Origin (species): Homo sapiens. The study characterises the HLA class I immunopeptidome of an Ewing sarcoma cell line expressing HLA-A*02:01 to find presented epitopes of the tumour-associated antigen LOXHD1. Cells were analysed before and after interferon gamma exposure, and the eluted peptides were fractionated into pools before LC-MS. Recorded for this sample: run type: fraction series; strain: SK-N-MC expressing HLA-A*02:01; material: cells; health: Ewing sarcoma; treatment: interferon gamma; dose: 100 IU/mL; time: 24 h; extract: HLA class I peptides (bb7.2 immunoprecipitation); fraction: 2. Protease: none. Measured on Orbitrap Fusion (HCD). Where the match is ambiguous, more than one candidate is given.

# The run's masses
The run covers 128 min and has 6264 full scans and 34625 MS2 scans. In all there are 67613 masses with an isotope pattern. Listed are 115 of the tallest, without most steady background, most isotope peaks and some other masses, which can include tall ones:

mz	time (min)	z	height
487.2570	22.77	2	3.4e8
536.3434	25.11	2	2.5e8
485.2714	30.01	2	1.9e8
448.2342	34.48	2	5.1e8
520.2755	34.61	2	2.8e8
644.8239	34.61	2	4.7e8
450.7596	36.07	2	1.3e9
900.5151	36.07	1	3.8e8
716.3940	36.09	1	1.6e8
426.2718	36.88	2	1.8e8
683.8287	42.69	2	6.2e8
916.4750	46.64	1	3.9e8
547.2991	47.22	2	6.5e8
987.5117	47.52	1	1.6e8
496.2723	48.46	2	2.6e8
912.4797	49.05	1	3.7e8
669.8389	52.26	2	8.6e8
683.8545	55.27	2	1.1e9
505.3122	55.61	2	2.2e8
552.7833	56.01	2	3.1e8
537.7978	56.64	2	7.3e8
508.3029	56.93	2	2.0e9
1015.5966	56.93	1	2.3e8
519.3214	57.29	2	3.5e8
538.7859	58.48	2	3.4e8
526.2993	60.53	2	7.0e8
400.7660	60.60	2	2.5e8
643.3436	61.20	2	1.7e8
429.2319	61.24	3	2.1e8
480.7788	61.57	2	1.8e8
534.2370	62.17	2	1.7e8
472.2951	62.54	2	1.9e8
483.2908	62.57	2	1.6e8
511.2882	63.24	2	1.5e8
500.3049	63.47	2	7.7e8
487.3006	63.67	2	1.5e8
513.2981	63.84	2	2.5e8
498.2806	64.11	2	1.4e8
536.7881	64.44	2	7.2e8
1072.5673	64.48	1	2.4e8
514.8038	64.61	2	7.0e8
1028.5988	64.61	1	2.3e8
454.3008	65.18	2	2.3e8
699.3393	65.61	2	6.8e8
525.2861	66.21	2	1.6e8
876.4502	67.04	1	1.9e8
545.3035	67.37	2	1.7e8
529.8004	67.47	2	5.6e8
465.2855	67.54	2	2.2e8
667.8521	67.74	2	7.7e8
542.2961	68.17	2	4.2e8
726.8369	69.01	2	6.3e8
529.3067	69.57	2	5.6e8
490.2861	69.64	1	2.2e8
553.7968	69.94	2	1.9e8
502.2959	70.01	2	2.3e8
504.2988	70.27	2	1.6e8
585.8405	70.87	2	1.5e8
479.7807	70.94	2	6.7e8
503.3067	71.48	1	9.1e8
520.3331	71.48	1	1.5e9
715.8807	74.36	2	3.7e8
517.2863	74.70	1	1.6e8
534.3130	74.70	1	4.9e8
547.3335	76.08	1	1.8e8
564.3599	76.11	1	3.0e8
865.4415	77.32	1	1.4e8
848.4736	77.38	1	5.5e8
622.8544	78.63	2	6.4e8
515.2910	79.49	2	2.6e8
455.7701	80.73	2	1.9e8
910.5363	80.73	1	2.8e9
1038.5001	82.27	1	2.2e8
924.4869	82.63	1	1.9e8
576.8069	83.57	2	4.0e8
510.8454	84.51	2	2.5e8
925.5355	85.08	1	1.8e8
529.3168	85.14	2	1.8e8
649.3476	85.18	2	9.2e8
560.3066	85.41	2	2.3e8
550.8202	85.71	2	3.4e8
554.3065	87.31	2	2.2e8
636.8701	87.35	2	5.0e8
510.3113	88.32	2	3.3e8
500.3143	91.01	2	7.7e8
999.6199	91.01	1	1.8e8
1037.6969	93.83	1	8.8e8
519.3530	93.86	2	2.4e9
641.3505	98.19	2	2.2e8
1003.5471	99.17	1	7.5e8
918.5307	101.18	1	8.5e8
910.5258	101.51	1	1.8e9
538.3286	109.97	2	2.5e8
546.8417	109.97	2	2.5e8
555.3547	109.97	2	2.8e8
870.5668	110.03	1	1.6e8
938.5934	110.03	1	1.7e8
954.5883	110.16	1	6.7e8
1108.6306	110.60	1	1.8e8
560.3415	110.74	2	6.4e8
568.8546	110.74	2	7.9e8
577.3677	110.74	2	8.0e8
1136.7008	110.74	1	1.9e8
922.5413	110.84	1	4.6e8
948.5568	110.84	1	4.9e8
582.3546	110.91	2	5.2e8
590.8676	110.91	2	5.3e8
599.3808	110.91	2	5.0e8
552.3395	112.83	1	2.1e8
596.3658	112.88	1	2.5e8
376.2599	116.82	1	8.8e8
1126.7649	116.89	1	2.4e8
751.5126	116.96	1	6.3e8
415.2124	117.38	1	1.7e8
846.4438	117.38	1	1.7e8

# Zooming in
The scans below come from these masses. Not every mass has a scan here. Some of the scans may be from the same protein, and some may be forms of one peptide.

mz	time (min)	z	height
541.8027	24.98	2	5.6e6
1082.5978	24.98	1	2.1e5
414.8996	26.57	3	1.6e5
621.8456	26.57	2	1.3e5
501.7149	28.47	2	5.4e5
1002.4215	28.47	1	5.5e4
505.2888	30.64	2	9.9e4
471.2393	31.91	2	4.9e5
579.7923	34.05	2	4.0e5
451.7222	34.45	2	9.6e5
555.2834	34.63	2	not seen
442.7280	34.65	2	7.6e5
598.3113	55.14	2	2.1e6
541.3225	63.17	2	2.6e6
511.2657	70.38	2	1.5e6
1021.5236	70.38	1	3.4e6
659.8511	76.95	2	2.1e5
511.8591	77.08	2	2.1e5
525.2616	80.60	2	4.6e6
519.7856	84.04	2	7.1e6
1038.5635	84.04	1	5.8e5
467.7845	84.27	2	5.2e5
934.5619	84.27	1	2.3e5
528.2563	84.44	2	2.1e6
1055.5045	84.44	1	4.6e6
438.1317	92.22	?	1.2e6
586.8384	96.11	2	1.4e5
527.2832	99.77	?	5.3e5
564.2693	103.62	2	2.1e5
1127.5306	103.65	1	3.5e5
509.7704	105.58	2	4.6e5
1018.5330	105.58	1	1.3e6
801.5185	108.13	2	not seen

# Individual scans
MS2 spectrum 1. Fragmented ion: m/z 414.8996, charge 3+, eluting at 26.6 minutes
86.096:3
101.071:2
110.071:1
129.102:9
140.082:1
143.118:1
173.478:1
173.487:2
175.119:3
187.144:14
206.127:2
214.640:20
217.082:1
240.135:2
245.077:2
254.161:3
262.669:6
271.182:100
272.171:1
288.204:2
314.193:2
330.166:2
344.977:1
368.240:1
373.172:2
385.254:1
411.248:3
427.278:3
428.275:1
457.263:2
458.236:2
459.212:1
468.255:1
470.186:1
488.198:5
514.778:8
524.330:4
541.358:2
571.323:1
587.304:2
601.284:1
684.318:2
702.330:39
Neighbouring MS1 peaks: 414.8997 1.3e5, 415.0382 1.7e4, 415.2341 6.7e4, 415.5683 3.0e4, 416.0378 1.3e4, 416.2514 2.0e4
Possible identities:
1. TLDEKDPRRL [confident, 99%]
From: Small ribosomal subunit protein uS4 (RPS9, P46781)
Fragment annotation: 86.096 [L/I immonium], 187.144 [a2], 217.082 [internal DE-28], 245.077 [internal DE], 254.161 [internal PR], 262.669 [y4-17(2+)], 271.182 [y4(2+)], 288.204 [y2], 330.166 [b3], 373.172 [internal DEK], 427.278 [y3-17], 457.263 [y7(2+)], 459.212 [b4], 488.198 [internal DEKD], 514.778 [y8(2+)], 524.330 [y4-17], 541.358 [y4], 571.323 [y9(2+)], 587.304 [b5], 684.318 [b6-18], 702.330 [b6]

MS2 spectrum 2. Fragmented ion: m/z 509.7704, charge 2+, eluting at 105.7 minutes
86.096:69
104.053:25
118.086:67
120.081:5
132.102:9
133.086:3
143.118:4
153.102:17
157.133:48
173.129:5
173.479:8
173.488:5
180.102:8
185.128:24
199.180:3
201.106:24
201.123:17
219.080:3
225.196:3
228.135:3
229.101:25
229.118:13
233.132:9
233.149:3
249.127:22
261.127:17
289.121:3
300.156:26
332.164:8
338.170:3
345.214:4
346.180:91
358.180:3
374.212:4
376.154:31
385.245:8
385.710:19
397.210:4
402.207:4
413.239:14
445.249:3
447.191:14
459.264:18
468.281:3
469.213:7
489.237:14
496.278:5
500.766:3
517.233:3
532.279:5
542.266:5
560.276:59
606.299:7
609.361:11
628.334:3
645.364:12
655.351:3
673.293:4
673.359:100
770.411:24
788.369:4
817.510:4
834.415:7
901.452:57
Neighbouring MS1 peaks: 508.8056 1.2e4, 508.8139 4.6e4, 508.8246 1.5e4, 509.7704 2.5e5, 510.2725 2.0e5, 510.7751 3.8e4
Possible identities:
1. ALDIM[+15.9949]IPMV [confident, 99%]
From: Mitogen-activated protein kinase kinase kinase 5 (MAP3K5, Q99683)
Fragment annotation: 86.096 [L/I immonium], 104.053 [M immonium], 118.086 [y1], 157.133 [a2], 185.128 [b2], 201.106 [internal PM-28], 201.123 [internal LD-28], 229.101 [internal PM], 229.118 [internal LD], 233.132 [internal IM[+15.9949]-28], 249.127 [y2], 261.127 [internal IM[+15.9949]], 300.156 [b3], 346.180 [y3], 358.180 [internal M[+15.9949]IP], 374.212 [internal IM[+15.9949]I], 376.154 [internal DIM[+15.9949]], 385.245 [a4], 413.239 [b4], 459.264 [y4], 489.237 [internal LDIM[+15.9949]], 496.278 [b5-64], 500.766 [p-18(2+)], 532.279 [a5], 542.266 [b5-18], 560.276 [b5], 606.299 [y5], 609.361 [b6-64], 645.364 [a6], 655.351 [b6-18], 673.359 [b6], 770.411 [b7], 834.415 [y7], 901.452 [b8]

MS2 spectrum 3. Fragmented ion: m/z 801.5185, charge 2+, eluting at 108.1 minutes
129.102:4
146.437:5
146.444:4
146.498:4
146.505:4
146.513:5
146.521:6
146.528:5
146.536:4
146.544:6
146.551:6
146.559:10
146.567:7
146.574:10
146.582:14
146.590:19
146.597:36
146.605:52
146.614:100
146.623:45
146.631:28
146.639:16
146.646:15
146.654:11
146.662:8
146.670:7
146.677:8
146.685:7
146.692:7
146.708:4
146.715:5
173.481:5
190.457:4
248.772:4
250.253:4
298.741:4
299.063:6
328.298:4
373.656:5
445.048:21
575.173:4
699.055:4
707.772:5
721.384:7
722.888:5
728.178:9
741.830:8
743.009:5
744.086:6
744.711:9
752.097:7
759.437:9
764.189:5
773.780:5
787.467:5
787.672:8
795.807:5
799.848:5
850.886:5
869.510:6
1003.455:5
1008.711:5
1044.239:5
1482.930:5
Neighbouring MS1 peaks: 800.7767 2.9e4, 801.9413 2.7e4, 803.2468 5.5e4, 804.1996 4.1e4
Possible identities: unassigned

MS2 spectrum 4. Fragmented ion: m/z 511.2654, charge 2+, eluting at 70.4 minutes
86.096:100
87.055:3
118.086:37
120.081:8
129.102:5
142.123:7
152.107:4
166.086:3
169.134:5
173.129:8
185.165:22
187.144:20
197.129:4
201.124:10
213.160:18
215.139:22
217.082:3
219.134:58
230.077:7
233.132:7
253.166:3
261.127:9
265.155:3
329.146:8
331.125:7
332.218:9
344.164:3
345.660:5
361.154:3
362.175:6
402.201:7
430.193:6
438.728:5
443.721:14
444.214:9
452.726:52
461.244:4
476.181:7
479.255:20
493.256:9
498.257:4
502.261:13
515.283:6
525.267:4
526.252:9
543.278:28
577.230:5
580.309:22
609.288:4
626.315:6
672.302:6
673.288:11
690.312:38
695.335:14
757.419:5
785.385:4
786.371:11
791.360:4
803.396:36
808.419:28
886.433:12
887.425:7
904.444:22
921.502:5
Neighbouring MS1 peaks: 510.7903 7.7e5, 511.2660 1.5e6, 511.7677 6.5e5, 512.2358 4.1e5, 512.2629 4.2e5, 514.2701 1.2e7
Possible identities:
1. LTDNVM[+15.9949]ITV [confident, 99%]
From: E3 ubiquitin-protein ligase MARCHF7 (MARCHF7, Q9H992)
Fragment annotation: 86.096 [L/I immonium], 87.055 [N immonium], 118.086 [y1], 187.144 [a2], 197.129 [b2-18], 201.124 [y2-18], 215.139 [b2], 217.082 [internal TD], 219.134 [y2], 230.077 [internal DN], 233.132 [internal M[+15.9949]I-28], 261.127 [internal M[+15.9949]I], 329.146 [internal DNV], 331.125 [internal TDN], 332.218 [y3], 344.164 [internal M[+15.9949]IT-18], 361.154 [internal NVM[+15.9949]], 362.175 [internal M[+15.9949]IT], 430.193 [internal TDNV], 444.214 [b4], 461.244 [y4-18], 476.181 [internal DNVM[+15.9949]], 479.255 [y4], 502.261 [p-18(2+)], 515.283 [a5], 525.267 [b5-18], 526.252 [b5-17], 543.278 [b5], 626.315 [b6-64], 672.302 [b6-18], 673.288 [b6-17], 690.312 [b6], 785.385 [b7-18], 786.371 [b7-17], 803.396 [b7], 886.433 [b8-18], 887.425 [b8-17], 904.444 [b8]

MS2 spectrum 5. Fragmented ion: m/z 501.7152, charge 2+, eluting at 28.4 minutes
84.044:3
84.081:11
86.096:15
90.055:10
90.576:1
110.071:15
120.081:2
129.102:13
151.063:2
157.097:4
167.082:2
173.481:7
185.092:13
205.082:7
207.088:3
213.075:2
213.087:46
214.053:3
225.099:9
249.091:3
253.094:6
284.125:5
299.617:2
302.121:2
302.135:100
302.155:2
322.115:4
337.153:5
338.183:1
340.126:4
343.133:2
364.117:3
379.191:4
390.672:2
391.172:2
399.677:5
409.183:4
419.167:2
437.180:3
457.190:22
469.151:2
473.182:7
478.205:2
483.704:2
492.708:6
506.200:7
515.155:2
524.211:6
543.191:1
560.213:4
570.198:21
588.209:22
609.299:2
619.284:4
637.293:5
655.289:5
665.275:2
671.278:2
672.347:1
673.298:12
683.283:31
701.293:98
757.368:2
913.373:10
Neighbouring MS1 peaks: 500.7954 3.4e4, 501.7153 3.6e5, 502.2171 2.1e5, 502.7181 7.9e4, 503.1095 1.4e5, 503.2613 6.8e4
Possible identities:
1. TM[+15.9949]DHSIPDA [confident, 99%]
From: Syntenin-2 (SDCBP2, Q9H190)
Fragment annotation: 86.096 [L/I immonium], 90.055 [y1], 110.071 [H immonium], 185.092 [b2-64], 205.082 [y2], 207.088 [internal HS-18], 213.087 [internal PD], 225.099 [internal HS], 249.091 [b2], 253.094 [internal DH], 284.125 [y3-18], 302.135 [y3], 322.115 [internal DHS-18], 338.183 [internal HSI], 340.126 [internal DHS], 364.117 [b3], 390.672 [b7-18(2+)], 399.677 [b7(2+)], 437.180 [b4-64], 457.190 [b8(2+)], 492.708 [p-18(2+)], 524.211 [b5-64], 560.213 [a5], 570.198 [b5-18], 588.209 [b5], 637.293 [b6-64], 673.298 [a6], 683.283 [b6-18], 701.293 [b6], 913.373 [b8]

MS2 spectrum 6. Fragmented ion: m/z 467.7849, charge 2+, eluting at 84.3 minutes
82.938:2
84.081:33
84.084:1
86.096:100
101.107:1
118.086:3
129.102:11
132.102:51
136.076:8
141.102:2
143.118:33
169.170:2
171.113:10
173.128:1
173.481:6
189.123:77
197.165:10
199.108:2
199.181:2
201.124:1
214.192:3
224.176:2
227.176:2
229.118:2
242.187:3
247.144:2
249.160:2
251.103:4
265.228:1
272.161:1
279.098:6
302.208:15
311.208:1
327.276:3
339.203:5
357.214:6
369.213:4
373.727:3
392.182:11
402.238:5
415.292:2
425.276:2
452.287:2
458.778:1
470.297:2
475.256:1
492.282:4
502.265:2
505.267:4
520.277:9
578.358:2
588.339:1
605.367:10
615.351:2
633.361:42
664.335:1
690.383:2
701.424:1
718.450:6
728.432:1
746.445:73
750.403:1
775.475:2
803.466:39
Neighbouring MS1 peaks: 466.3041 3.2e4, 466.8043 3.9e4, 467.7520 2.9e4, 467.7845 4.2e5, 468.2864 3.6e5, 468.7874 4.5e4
Possible identities:
1. KLDYILGL [confident, 99%]
From: Small ribosomal subunit protein uS4 (RPS9, P46781)
Fragment annotation: 84.081 [K-17 immonium], 86.096 [L/I immonium], 101.107 [a1], 132.102 [y1], 136.076 [Y immonium], 171.113 [y2-18], 189.123 [y2], 199.181 [internal IL-28], 201.124 [internal LD-28], 214.192 [a2], 224.176 [b2-18], 227.176 [internal IL], 229.118 [internal LD], 242.187 [b2], 251.103 [internal DY-28], 279.098 [internal DY], 302.208 [y3], 339.203 [b3-18], 357.214 [b3], 373.727 [b6(2+)], 392.182 [internal LDY], 402.238 [b7(2+)], 415.292 [y4], 458.778 [p-18(2+)], 492.282 [a4], 502.265 [b4-18], 505.267 [internal LDYI], 520.277 [b4], 578.358 [y5], 605.367 [a5], 615.351 [b5-18], 633.361 [b5], 718.450 [a6], 728.432 [b6-18], 746.445 [b6], 775.475 [a7], 803.466 [b7]

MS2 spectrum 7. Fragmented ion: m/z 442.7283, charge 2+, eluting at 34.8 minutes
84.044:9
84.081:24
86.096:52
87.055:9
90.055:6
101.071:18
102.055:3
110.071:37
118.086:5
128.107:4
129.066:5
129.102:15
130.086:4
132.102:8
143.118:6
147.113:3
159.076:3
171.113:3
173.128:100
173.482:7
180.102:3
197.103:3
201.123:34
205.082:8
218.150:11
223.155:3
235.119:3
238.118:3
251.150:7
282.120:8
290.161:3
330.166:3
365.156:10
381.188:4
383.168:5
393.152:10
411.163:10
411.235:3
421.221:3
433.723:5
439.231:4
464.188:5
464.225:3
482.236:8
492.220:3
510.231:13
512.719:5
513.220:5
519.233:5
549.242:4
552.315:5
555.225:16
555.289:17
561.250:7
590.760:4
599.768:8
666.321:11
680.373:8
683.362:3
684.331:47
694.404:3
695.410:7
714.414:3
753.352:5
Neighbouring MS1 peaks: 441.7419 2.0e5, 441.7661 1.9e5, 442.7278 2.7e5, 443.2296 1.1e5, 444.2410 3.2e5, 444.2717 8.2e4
Possible identities:
1. SLEGSHVGV [confident, 99%]
From: Nucleoredoxin (NXN, Q6DKJ4)
Fragment annotation: 84.044 [E-18 immonium], 86.096 [L/I immonium], 102.055 [E immonium], 110.071 [H immonium], 118.086 [y1], 173.128 [a2], 201.123 [b2], 282.120 [internal GSH], 330.166 [b3], 381.188 [internal GSHV], 411.163 [internal EGSH], 411.235 [y4], 433.723 [p-18(2+)], 555.289 [y6], 666.321 [y7-18], 684.331 [y7]

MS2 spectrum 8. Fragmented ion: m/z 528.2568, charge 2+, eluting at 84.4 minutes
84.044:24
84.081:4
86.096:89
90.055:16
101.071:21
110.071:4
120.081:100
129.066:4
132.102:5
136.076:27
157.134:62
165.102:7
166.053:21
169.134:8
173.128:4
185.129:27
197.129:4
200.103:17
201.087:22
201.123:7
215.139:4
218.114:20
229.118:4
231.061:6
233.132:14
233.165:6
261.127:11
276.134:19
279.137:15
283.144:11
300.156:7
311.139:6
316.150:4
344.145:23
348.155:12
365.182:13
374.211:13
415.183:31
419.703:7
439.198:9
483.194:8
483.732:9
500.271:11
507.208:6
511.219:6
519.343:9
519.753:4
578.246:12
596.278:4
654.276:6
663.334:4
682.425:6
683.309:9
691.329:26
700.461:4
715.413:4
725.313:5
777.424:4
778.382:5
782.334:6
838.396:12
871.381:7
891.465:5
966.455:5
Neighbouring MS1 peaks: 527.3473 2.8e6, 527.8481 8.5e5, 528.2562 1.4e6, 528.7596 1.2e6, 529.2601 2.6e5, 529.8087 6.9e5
Possible identities:
1. AIDDIYFQA [confident, 99%]
From: Zinc finger and BTB domain-containing protein 1 (ZBTB1, Q9Y2K1)
Fragment annotation: 84.044 [Q-17 immonium], 86.096 [L/I immonium], 90.055 [y1], 101.071 [Q immonium], 120.081 [F immonium], 136.076 [Y immonium], 157.134 [a2], 185.129 [b2], 200.103 [y2-18], 201.087 [y2-17], 201.123 [internal ID-28], 218.114 [y2], 229.118 [internal ID], 231.061 [internal DD], 276.134 [internal FQ], 283.144 [internal YF-28], 300.156 [b3], 311.139 [internal YF], 344.145 [internal IDD], 348.155 [y3-17], 365.182 [y3], 415.183 [b4], 439.198 [internal YFQ], 507.208 [internal DDIY], 511.219 [y4-17], 663.334 [a6], 691.329 [b6], 838.396 [b7], 871.381 [y7], 966.455 [b8]

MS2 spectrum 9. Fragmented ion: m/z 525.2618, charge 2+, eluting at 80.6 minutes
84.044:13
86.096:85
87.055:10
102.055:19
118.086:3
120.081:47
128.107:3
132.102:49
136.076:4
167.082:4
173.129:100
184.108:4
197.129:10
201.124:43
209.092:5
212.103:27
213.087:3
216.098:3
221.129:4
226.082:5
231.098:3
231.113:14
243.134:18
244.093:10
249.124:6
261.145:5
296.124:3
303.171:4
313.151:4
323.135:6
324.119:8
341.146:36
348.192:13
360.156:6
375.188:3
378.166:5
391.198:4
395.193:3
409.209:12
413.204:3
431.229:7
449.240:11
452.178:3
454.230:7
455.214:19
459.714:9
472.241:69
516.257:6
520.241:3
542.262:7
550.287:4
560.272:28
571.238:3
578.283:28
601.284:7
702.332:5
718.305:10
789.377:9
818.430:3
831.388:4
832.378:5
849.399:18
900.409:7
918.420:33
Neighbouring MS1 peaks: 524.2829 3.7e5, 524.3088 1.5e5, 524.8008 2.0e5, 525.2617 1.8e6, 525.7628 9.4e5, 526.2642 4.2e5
Possible identities:
1. SLFTEPNEI [confident, 99%]
From: TIP41-like protein (TIPRL, O75663)
Fragment annotation: 84.044 [E-18 immonium], 86.096 [L/I immonium], 87.055 [N immonium], 102.055 [E immonium], 120.081 [F immonium], 132.102 [y1], 173.129 [a2], 184.108 [internal PN-28], 201.124 [b2], 212.103 [internal PN], 213.087 [internal TE-18], 216.098 [internal NE-28], 221.129 [internal FT-28], 226.082 [internal NE-18], 231.098 [internal TE], 231.113 [internal FT-18], 243.134 [y2-18], 244.093 [internal NE], 249.124 [internal FT], 261.145 [y2], 323.135 [internal EPN-18], 341.146 [internal EPN], 348.192 [b3], 360.156 [internal FTE-18], 375.188 [y3], 378.166 [internal FTE], 431.229 [b4-18], 449.240 [b4], 454.230 [y4-18], 455.214 [y4-17], 472.241 [y4], 516.257 [p-18(2+)], 550.287 [a5], 560.272 [b5-18], 578.283 [b5], 601.284 [y5], 702.332 [y6], 789.377 [b7], 831.388 [y7-18], 832.378 [y7-17], 849.399 [y7], 900.409 [b8-18], 918.420 [b8]

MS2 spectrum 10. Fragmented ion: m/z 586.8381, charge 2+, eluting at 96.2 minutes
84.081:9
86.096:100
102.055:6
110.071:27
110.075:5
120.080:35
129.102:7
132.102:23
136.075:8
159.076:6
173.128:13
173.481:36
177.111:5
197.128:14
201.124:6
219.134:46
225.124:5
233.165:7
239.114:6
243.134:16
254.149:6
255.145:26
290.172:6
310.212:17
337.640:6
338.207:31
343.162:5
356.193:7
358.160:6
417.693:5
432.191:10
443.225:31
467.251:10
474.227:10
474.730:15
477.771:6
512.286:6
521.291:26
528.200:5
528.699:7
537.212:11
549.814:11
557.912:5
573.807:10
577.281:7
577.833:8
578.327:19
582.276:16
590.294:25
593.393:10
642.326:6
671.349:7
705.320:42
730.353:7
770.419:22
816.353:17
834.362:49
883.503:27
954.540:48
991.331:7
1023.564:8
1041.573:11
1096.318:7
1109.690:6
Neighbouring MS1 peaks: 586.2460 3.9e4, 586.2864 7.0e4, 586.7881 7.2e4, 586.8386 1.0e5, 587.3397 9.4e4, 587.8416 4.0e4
Possible identities:
1. KLWNEVLASL [confident, 99%]
From: E3 ubiquitin-protein ligase UHRF1 (UHRF1, Q96T88)
Fragment annotation: 84.081 [K-17 immonium], 86.096 [L/I immonium], 102.055 [E immonium], 132.102 [y1], 201.124 [y2-18], 219.134 [y2], 290.172 [y3], 343.162 [internal NEV], 477.771 [b8(2+)], 512.286 [b9-18(2+)], 521.291 [b9(2+)], 577.833 [p-18(2+)], 578.327 [p-17(2+)], 671.349 [b5], 770.419 [b6], 883.503 [b7], 954.540 [b8], 1023.564 [b9-18], 1041.573 [b9]

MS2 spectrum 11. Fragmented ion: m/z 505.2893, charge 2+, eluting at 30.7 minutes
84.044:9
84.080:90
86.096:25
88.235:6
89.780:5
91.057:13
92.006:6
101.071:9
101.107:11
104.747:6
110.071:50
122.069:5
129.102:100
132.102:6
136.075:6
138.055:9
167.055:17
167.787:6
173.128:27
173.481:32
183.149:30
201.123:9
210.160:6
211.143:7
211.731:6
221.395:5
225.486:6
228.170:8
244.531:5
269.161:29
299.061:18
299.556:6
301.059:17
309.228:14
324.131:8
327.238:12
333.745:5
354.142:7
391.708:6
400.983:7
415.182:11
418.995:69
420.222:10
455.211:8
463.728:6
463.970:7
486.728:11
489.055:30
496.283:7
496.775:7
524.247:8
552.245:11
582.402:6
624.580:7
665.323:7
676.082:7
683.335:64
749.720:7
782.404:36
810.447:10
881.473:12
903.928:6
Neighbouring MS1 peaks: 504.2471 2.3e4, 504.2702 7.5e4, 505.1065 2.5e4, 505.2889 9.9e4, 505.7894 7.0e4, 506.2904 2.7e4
Possible identities:
1. KVVPTTDHI [fairly confident, 95%]
From: TIP41-like protein (TIPRL, O75663)
Fragment annotation: 84.080 [K-17 immonium], 86.096 [L/I immonium], 101.107 [a1], 110.071 [H immonium], 132.102 [y1], 210.160 [b2-18], 211.143 [b2-17], 228.170 [b2], 269.161 [y2], 309.228 [b3-18], 327.238 [b3], 354.142 [internal TDH], 391.708 [y7(2+)], 415.182 [internal PTTD], 496.283 [p-18(2+)], 496.775 [p-17(2+)], 552.245 [internal PTTDH], 665.323 [y6-18], 683.335 [y6], 782.404 [y7], 881.473 [y8]

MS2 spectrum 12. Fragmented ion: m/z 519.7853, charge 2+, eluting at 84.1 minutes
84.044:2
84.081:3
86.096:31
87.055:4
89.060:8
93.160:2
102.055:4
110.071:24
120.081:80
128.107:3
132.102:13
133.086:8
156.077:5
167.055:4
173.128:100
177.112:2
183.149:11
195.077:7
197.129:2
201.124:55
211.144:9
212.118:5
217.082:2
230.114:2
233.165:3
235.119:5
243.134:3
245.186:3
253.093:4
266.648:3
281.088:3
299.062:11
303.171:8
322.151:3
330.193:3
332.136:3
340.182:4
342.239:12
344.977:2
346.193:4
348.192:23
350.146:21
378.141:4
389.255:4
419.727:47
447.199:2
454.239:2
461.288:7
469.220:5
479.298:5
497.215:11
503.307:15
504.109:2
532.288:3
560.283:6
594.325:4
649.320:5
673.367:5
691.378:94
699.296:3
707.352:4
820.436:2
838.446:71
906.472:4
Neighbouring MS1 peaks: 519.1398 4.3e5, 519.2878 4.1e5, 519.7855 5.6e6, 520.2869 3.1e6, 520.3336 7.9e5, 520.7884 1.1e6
Possible identities:
1. SLFPDHPLL [confident, 99%]
From: 6-phosphogluconolactonase (PGLS, O95336)
Fragment annotation: 86.096 [L/I immonium], 110.071 [H immonium], 120.081 [F immonium], 132.102 [y1], 173.128 [a2], 183.149 [internal PL-28], 201.124 [b2], 211.144 [internal PL], 235.119 [internal HP], 245.186 [y2], 253.093 [internal DH], 342.239 [y3], 346.193 [y6(2+)], 348.192 [b3], 350.146 [internal PDH], 419.727 [y7(2+)], 447.199 [internal PDHP], 454.239 [b8(2+)], 461.288 [y4-18], 479.298 [y4], 497.215 [internal FPDH], 560.283 [internal PDHPL], 594.325 [y5], 673.367 [y6-18], 691.378 [y6], 820.436 [y7-18], 838.446 [y7]

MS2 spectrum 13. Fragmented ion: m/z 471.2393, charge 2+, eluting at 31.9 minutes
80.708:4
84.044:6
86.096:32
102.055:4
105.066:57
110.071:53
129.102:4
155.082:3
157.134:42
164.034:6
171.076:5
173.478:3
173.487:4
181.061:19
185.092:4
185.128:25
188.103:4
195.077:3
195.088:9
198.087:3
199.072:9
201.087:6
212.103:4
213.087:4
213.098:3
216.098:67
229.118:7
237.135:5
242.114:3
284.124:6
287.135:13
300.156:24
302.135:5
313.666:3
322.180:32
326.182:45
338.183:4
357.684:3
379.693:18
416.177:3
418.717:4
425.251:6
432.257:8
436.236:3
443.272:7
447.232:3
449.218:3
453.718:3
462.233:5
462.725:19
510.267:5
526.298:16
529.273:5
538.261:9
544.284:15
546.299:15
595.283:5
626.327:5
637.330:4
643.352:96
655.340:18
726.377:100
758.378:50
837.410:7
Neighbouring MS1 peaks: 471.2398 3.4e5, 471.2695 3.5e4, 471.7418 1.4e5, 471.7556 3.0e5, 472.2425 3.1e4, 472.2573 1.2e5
Possible identities:
1. SQAETVHGL [confident, 99%]
From: Coiled-coil domain-containing protein 14 (CCDC14, Q49A88)
Fragment annotation: 84.044 [E-18 immonium], 86.096 [L/I immonium], 102.055 [E immonium], 110.071 [H immonium], 188.103 [a2], 195.088 [internal HG], 198.087 [b2-18], 199.072 [b2-17], 201.087 [internal AE], 216.098 [b2], 237.135 [internal VH], 284.124 [internal AET-18], 287.135 [b3], 302.135 [internal AET], 326.182 [y3], 338.183 [internal TVH], 416.177 [b4], 418.717 [y8-18(2+)], 425.251 [y4], 462.233 [p-18(2+)], 462.725 [p-17(2+)], 526.298 [y5], 637.330 [y6-18], 655.340 [y6], 726.377 [y7], 837.410 [y8-17]

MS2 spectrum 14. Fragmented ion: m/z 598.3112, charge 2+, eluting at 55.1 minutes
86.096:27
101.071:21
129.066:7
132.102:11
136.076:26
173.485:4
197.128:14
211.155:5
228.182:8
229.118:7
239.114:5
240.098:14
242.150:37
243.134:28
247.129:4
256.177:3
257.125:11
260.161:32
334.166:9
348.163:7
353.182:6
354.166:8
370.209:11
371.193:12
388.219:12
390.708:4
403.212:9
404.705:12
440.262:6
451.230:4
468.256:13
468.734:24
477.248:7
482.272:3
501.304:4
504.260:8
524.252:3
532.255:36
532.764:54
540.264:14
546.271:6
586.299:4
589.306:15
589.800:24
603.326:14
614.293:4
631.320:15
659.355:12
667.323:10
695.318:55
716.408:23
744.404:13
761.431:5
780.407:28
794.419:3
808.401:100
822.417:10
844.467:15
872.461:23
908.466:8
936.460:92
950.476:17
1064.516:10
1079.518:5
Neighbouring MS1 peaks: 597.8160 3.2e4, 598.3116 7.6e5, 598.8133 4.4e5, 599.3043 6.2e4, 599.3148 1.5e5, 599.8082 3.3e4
Possible identities:
1. RVM[+15.9949]EYIQQL [confident, 99%]
From: Clathrin heavy chain linker domain-containing protein 1 (CLHC1, Q8NHS4)
Fragment annotation: 86.096 [L/I immonium], 101.071 [Q immonium], 132.102 [y1], 136.076 [Y immonium], 228.182 [a2], 242.150 [y2-18], 243.134 [y2-17], 256.177 [b2], 257.125 [internal QQ], 260.161 [y2], 348.163 [b5(2+)], 370.209 [y3-18], 371.193 [y3-17], 388.219 [y3], 403.212 [b3], 404.705 [b6(2+)], 468.256 [b4-64], 468.734 [b7(2+)], 501.304 [y4], 504.260 [a4], 524.252 [b8-17(2+)], 532.255 [b4], 532.764 [b8(2+)], 589.306 [p-18(2+)], 589.800 [p-17(2+)], 631.320 [b5-64], 667.323 [a5], 695.318 [b5], 744.404 [b6-64], 780.407 [a6], 808.401 [b6], 872.461 [b7-64], 908.466 [a7], 936.460 [b7], 1064.516 [b8]

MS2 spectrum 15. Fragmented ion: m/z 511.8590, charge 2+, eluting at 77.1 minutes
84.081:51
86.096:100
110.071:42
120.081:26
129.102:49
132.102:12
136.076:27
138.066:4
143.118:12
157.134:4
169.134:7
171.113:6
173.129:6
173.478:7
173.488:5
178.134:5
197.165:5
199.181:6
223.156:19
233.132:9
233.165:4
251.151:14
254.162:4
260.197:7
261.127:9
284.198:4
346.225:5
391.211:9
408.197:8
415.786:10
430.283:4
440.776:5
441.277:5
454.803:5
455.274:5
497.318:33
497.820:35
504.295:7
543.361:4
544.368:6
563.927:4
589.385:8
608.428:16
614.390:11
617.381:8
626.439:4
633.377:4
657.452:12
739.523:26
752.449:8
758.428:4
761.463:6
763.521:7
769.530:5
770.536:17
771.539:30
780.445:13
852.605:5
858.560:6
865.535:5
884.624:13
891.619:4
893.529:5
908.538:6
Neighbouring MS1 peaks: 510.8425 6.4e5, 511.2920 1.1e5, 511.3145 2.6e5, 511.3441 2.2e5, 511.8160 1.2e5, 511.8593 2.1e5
Possible identities:
1. GLIPRLIKI [fairly confident, 85%]
From: Mitochondrial glutathione transporter SLC25A40 (SLC25A40, Q8TBP6)
Fragment annotation: 84.081 [K-17 immonium], 86.096 [L/I immonium], 132.102 [y1], 143.118 [a2], 171.113 [b2], 260.197 [y2], 284.198 [b3], 608.428 [internal PRLIK], 739.523 [y6], 763.521 [b7], 852.605 [y7], 891.619 [b8]

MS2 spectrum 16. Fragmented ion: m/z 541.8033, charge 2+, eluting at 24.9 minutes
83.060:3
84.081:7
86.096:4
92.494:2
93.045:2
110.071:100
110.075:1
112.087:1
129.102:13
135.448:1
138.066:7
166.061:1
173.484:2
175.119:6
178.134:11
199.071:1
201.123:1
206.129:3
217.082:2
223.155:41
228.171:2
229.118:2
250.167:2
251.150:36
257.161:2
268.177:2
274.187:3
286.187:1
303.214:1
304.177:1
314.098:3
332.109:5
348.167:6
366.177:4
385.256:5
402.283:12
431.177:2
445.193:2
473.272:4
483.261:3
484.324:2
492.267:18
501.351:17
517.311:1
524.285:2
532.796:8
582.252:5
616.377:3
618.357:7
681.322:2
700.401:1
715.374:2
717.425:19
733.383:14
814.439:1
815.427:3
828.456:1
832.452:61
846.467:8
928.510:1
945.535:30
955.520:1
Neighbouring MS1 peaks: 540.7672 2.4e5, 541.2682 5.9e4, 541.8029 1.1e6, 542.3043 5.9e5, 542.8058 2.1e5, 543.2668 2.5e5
Possible identities:
1. HLDTDVKRV [confident, 99%]
From: Chaperone Ric-8A (RIC8A, Q9NPQ8)
Fragment annotation: 84.081 [K-17 immonium], 86.096 [L/I immonium], 110.071 [H immonium], 112.087 [R-17 immonium], 199.071 [internal DT-18], 201.123 [internal LD-28], 217.082 [internal DT], 223.155 [a2], 228.171 [internal VK], 229.118 [internal LD], 251.150 [b2], 257.161 [y2-17], 274.187 [y2], 314.098 [internal DTD-18], 332.109 [internal DTD], 348.167 [b3-18], 366.177 [b3], 385.256 [y3-17], 402.283 [y3], 431.177 [internal DTDV], 445.193 [internal LDTD], 473.272 [y8(2+)], 483.261 [b8(2+)], 484.324 [y4-17], 501.351 [y4], 532.796 [p-18(2+)], 582.252 [b5], 616.377 [y5], 681.322 [b6], 700.401 [y6-17], 717.425 [y6], 814.439 [y7-18], 815.427 [y7-17], 832.452 [y7], 928.510 [y8-17], 945.535 [y8]

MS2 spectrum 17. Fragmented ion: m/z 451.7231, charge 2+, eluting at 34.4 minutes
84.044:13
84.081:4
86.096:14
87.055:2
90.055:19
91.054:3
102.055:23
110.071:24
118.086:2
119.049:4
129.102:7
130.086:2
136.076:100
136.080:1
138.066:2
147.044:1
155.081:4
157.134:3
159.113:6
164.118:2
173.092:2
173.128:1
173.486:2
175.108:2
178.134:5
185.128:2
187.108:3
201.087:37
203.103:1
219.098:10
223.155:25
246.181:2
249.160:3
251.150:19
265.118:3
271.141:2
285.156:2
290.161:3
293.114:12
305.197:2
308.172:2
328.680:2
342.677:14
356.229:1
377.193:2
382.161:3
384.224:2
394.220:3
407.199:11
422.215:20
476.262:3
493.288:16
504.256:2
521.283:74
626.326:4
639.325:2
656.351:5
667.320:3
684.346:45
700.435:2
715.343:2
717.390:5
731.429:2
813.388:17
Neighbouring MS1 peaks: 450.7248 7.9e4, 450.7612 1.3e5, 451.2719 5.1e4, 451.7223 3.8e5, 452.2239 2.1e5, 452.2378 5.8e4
Possible identities:
1. HIGNVYEA [confident, 99%]
From: HAUS augmin-like complex subunit 6 (HAUS6, Q7Z4H7)
Fragment annotation: 84.044 [E-18 immonium], 86.096 [L/I immonium], 87.055 [N immonium], 90.055 [y1], 102.055 [E immonium], 110.071 [H immonium], 136.076 [Y immonium], 201.087 [y2-18], 219.098 [y2], 223.155 [a2], 251.150 [b2], 265.118 [internal YE-28], 271.141 [internal GNV], 285.156 [internal IGN], 290.161 [b3-18], 293.114 [internal YE], 308.172 [b3], 342.677 [b6(2+)], 382.161 [y3], 384.224 [internal IGNV], 394.220 [a4], 407.199 [b7(2+)], 422.215 [b4], 493.288 [a5], 504.256 [b5-17], 521.283 [b5], 656.351 [a6], 667.320 [b6-17], 684.346 [b6], 813.388 [b7]

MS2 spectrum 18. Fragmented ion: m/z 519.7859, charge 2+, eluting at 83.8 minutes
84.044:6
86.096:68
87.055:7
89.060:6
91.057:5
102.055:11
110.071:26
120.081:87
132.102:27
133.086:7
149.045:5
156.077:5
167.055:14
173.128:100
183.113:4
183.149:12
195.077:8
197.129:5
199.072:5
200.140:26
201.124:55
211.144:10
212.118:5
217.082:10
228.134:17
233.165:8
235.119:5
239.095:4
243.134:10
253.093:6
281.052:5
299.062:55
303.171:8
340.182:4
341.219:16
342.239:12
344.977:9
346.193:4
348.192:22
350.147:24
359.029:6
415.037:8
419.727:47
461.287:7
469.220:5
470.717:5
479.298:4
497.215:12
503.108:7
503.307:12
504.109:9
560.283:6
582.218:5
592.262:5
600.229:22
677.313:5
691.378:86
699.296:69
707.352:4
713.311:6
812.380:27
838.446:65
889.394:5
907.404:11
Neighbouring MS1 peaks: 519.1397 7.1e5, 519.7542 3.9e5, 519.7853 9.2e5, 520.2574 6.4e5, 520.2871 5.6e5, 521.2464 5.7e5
Same precursor as scan 12 and at about the same time. Recurring here: scan 12's b3, y1, y3, y4, y6, y6(2+), y7 and y7(2+).
Possible identities:
1. SLFPDHPLL [confident, 99%]
From: 6-phosphogluconolactonase (PGLS, O95336)
Fragment annotation: 86.096 [L/I immonium], 110.071 [H immonium], 120.081 [F immonium], 132.102 [y1], 173.128 [a2], 183.113 [b2-18], 183.149 [internal PL-28], 201.124 [b2], 211.144 [internal PL], 235.119 [internal HP], 253.093 [internal DH], 342.239 [y3], 346.193 [y6(2+)], 348.192 [b3], 350.147 [internal PDH], 419.727 [y7(2+)], 461.287 [y4-18], 479.298 [y4], 497.215 [internal FPDH], 560.283 [internal PDHPL], 691.378 [y6], 838.446 [y7]

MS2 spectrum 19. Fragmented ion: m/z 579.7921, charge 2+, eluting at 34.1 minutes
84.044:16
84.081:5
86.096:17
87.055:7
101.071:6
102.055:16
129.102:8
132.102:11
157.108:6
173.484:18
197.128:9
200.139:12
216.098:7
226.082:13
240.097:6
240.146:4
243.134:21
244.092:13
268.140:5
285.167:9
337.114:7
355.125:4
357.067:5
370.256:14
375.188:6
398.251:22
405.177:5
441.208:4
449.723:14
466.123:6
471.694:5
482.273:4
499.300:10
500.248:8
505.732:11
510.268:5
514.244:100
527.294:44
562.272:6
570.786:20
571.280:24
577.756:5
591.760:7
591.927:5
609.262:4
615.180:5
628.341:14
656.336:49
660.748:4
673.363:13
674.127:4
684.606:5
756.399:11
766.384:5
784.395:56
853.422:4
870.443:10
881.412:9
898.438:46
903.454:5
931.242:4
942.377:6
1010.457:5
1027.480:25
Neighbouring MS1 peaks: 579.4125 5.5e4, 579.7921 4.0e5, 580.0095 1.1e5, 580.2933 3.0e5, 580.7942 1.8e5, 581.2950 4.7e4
Possible identities:
1. RQLEEQNEL [confident, 99%]
From: Protein hinderin (KIAA1328, Q86T90)
Fragment annotation: 84.044 [E-18 immonium], 86.096 [L/I immonium], 87.055 [N immonium], 101.071 [Q immonium], 102.055 [E immonium], 132.102 [y1], 216.098 [internal NE-28], 226.082 [internal NE-18], 243.134 [y2-18], 244.092 [internal NE], 268.140 [b2-17], 285.167 [b2], 370.256 [a3], 375.188 [y3], 398.251 [b3], 441.208 [b7-17(2+)], 449.723 [b7(2+)], 499.300 [a4], 505.732 [b8-17(2+)], 510.268 [b4-17], 514.244 [b8(2+)], 527.294 [b4], 570.786 [p-18(2+)], 571.280 [p-17(2+)], 628.341 [a5], 656.336 [b5], 756.399 [a6], 766.384 [b6-18], 784.395 [b6], 870.443 [a7], 881.412 [b7-17], 898.438 [b7], 1010.457 [b8-17], 1027.480 [b8]

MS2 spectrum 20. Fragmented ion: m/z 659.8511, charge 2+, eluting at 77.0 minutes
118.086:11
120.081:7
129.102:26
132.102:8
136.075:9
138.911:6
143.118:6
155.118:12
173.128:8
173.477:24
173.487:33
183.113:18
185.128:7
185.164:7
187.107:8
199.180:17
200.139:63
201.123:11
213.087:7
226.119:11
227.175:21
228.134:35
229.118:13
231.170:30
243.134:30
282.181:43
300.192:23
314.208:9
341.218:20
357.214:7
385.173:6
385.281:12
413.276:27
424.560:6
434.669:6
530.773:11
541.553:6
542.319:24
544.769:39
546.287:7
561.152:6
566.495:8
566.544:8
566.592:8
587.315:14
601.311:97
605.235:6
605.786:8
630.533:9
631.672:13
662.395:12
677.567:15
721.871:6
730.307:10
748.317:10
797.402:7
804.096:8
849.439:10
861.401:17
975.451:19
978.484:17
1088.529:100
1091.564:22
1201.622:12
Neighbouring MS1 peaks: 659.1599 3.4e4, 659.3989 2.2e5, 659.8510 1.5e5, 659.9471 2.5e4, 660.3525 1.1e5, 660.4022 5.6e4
Possible identities:
1. NLLEM[+15.9949]DDKILV [confident, 98%]
From: Serine/threonine-protein kinase Chk1 (CHEK1, O14757)
Fragment annotation: 118.086 [y1], 199.180 [internal LL-28], 200.139 [a2], 227.175 [internal LL], 228.134 [b2], 231.170 [y2], 243.134 [internal LE], 341.218 [b3], 357.214 [internal DKI], 544.769 [b9(2+)], 546.287 [y9(2+)], 601.311 [b10(2+)], 849.439 [y7], 975.451 [b8], 978.484 [y8], 1088.529 [b9], 1091.564 [y9], 1201.622 [b10]

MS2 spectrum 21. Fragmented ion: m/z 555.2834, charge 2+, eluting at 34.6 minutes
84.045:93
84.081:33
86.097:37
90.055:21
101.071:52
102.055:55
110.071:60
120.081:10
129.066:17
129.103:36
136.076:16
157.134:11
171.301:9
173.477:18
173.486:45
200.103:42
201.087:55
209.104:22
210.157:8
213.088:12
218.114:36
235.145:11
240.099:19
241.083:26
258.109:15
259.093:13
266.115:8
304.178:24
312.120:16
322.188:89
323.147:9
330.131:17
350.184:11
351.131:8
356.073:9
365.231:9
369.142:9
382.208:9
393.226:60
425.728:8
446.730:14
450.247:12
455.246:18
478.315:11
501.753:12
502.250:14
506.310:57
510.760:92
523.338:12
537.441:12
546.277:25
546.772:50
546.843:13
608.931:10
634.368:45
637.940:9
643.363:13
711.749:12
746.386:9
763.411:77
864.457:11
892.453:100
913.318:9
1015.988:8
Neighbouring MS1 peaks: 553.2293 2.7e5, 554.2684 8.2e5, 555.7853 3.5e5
Possible identities:
1. ALHALQEEQA [confident, 99%]
From: Interferon-induced 35 kDa protein (IFI35, P80217)
Fragment annotation: 84.045 [E-18 immonium], 86.097 [L/I immonium], 90.055 [y1], 101.071 [Q immonium], 102.055 [E immonium], 110.071 [H immonium], 157.134 [a2], 200.103 [y2-18], 201.087 [y2-17], 209.104 [internal HA], 218.114 [y2], 240.099 [internal QE-18], 241.083 [internal EE-18], 258.109 [internal QE], 259.093 [internal EE], 304.178 [b3-18], 322.188 [b3], 330.131 [y3-17], 365.231 [a4], 382.208 [b7(2+)], 393.226 [b4], 446.730 [b8(2+)], 450.247 [internal HALQ], 478.315 [a5], 501.753 [b9-18(2+)], 502.250 [b9-17(2+)], 506.310 [b5], 510.760 [b9(2+)], 546.277 [p-18(2+)], 546.772 [p-17(2+)], 634.368 [b6], 746.386 [b7-17], 763.411 [b7], 864.457 [a8], 892.453 [b8]

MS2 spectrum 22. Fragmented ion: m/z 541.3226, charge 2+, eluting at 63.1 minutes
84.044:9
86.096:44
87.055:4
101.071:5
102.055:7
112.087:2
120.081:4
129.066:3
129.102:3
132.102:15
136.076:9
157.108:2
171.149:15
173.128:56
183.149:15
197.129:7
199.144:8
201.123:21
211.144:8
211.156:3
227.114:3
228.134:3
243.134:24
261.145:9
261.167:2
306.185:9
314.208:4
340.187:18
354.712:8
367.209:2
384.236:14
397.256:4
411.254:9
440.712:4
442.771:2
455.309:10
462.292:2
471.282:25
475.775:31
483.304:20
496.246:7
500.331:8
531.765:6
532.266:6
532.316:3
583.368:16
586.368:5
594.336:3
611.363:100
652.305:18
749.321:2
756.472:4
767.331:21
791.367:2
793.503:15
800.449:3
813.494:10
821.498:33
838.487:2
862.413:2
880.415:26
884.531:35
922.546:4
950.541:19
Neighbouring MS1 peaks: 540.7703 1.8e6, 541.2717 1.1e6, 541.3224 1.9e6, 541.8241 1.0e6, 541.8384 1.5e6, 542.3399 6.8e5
Possible identities:
1. RVQVQPLEL [confident, 99%]
From: Interferon-induced 35 kDa protein (IFI35, P80217)
Fragment annotation: 84.044 [E-18 immonium], 86.096 [L/I immonium], 101.071 [Q immonium], 102.055 [E immonium], 112.087 [R-17 immonium], 132.102 [y1], 183.149 [internal PL-28], 211.144 [internal PL], 228.134 [internal VQ], 243.134 [y2-18], 261.145 [y2], 306.185 [b5(2+)], 340.187 [internal PLE], 354.712 [b6(2+)], 367.209 [b3-17], 384.236 [b3], 411.254 [b7(2+)], 455.309 [a4], 471.282 [y4], 475.775 [b8(2+)], 483.304 [b4], 532.316 [p-18(2+)], 583.368 [a5], 594.336 [b5-17], 611.363 [b5], 793.503 [a7], 821.498 [b7], 922.546 [a8], 950.541 [b8]
Probably mixed in: VVAGGLGRQLL/2 at m/z 541.84, with 199.144 [b2], 586.368 [y5], 756.472 [y7], 813.494 [y8], 838.487 [b9], 884.531 [y9]

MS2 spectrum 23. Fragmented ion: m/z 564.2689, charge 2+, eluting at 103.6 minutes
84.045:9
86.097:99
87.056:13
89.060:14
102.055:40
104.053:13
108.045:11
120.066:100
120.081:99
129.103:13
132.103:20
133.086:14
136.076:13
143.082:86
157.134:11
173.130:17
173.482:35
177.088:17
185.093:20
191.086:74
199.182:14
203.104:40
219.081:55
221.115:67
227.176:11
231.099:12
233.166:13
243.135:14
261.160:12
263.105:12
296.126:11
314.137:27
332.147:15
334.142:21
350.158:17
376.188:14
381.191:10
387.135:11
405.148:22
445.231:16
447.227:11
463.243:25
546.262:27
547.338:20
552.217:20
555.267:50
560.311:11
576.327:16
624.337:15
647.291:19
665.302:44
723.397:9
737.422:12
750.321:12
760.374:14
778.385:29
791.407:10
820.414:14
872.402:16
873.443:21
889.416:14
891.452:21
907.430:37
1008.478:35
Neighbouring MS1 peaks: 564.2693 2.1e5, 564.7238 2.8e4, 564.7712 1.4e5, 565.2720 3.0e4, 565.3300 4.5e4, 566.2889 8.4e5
Possible identities:
1. SMADFLLETT [confident, 99%]
From: HAUS augmin-like complex subunit 6 (HAUS6, Q7Z4H7)
Fragment annotation: 84.045 [E-18 immonium], 86.097 [L/I immonium], 102.055 [y1-18], 104.053 [M immonium], 120.066 [y1], 120.081 [F immonium], 191.086 [a2], 199.182 [internal LL-28], 203.104 [y2-18], 219.081 [b2], 221.115 [y2], 227.176 [internal LL], 231.099 [internal ET], 233.166 [internal FL-28], 243.135 [internal LE], 261.160 [internal FL], 263.105 [internal DF], 332.147 [y3-18], 334.142 [internal ADF], 350.158 [y3], 376.188 [internal DFL], 387.135 [b4-18], 405.148 [b4], 445.231 [y4-18], 447.227 [internal ADFL], 463.243 [y4], 552.217 [b5], 555.267 [p-18(2+)], 576.327 [y5], 647.291 [b6-18], 665.302 [b6], 723.397 [y6], 760.374 [b7-18], 778.385 [b7], 820.414 [y7-18], 889.416 [b8-18], 891.452 [y8-18], 907.430 [b8], 1008.478 [b9]

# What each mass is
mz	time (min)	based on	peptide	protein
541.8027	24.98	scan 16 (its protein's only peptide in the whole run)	HLDTDVKRV	RIC8A (rests on one peptide)
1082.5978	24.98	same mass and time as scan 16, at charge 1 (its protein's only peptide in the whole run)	HLDTDVKRV	RIC8A (rests on one peptide)
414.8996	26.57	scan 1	TLDEKDPRRL	RPS9
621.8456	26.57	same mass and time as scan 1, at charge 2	TLDEKDPRRL	RPS9
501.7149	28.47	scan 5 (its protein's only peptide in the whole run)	TM[+15.9949]DHSIPDA	SDCBP2 (rests on one peptide)
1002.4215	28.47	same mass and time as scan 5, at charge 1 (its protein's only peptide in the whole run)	TM[+15.9949]DHSIPDA	SDCBP2 (rests on one peptide)
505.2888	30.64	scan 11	KVVPTTDHI	TIPRL
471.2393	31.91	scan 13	SQAETVHGL	CCDC14
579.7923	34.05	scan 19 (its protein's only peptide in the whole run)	RQLEEQNEL	KIAA1328 (rests on one peptide)
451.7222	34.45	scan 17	HIGNVYEA	HAUS6
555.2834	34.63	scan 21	ALHALQEEQA	IFI35
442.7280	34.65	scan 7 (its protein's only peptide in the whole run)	SLEGSHVGV	NXN (rests on one peptide)
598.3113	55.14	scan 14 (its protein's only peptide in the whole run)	RVM[+15.9949]EYIQQL	CLHC1 (rests on one peptide)
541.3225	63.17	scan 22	RVQVQPLEL	IFI35
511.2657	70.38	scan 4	LTDNVM[+15.9949]ITV	MARCHF7
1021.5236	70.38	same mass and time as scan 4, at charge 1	LTDNVM[+15.9949]ITV	MARCHF7
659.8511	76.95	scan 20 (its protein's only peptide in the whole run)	NLLEM[+15.9949]DDKILV	CHEK1 (rests on one peptide)
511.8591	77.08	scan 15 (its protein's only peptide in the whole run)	GLIPRLIKI	SLC25A40 (rests on one peptide)
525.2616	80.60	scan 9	SLFTEPNEI	TIPRL
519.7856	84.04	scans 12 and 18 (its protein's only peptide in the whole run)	SLFPDHPLL	PGLS (rests on one peptide)
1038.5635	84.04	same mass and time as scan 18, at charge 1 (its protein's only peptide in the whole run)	SLFPDHPLL	PGLS (rests on one peptide)
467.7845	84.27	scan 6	KLDYILGL	RPS9
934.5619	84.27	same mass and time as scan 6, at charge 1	KLDYILGL	RPS9
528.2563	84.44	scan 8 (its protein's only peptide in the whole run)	AIDDIYFQA	ZBTB1 (rests on one peptide)
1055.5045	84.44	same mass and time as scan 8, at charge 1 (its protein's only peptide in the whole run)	AIDDIYFQA	ZBTB1 (rests on one peptide)
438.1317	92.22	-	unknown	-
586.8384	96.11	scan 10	KLWNEVLASL	UHRF1
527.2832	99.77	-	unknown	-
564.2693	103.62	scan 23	SMADFLLETT	HAUS6
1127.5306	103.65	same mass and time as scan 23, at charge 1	SMADFLLETT	HAUS6
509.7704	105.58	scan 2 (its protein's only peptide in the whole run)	ALDIM[+15.9949]IPMV	MAP3K5 (rests on one peptide)
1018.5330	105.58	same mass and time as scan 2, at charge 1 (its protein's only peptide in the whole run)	ALDIM[+15.9949]IPMV	MAP3K5 (rests on one peptide)
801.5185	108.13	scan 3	unknown	-

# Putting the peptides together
- Scans 1 and 6: 2 peptides of Small ribosomal subunit protein uS4 (RPS9, P46781). These scans cover residues 62-71 and 93-100 of its 194 residues.
- Scans 9 and 11: 2 peptides of TIP41-like protein (TIPRL, O75663). These scans cover residues 128-136 and 230-238 of its 272 residues.
- Scans 17 and 23: 2 peptides of HAUS augmin-like complex subunit 6 (HAUS6, Q7Z4H7). These scans cover residues 292-299 and 635-644 of its 955 residues.
- Scans 21 and 22: 2 peptides of Interferon-induced 35 kDa protein (IFI35, P80217). These scans cover residues 8-17 and 110-118 of its 286 residues.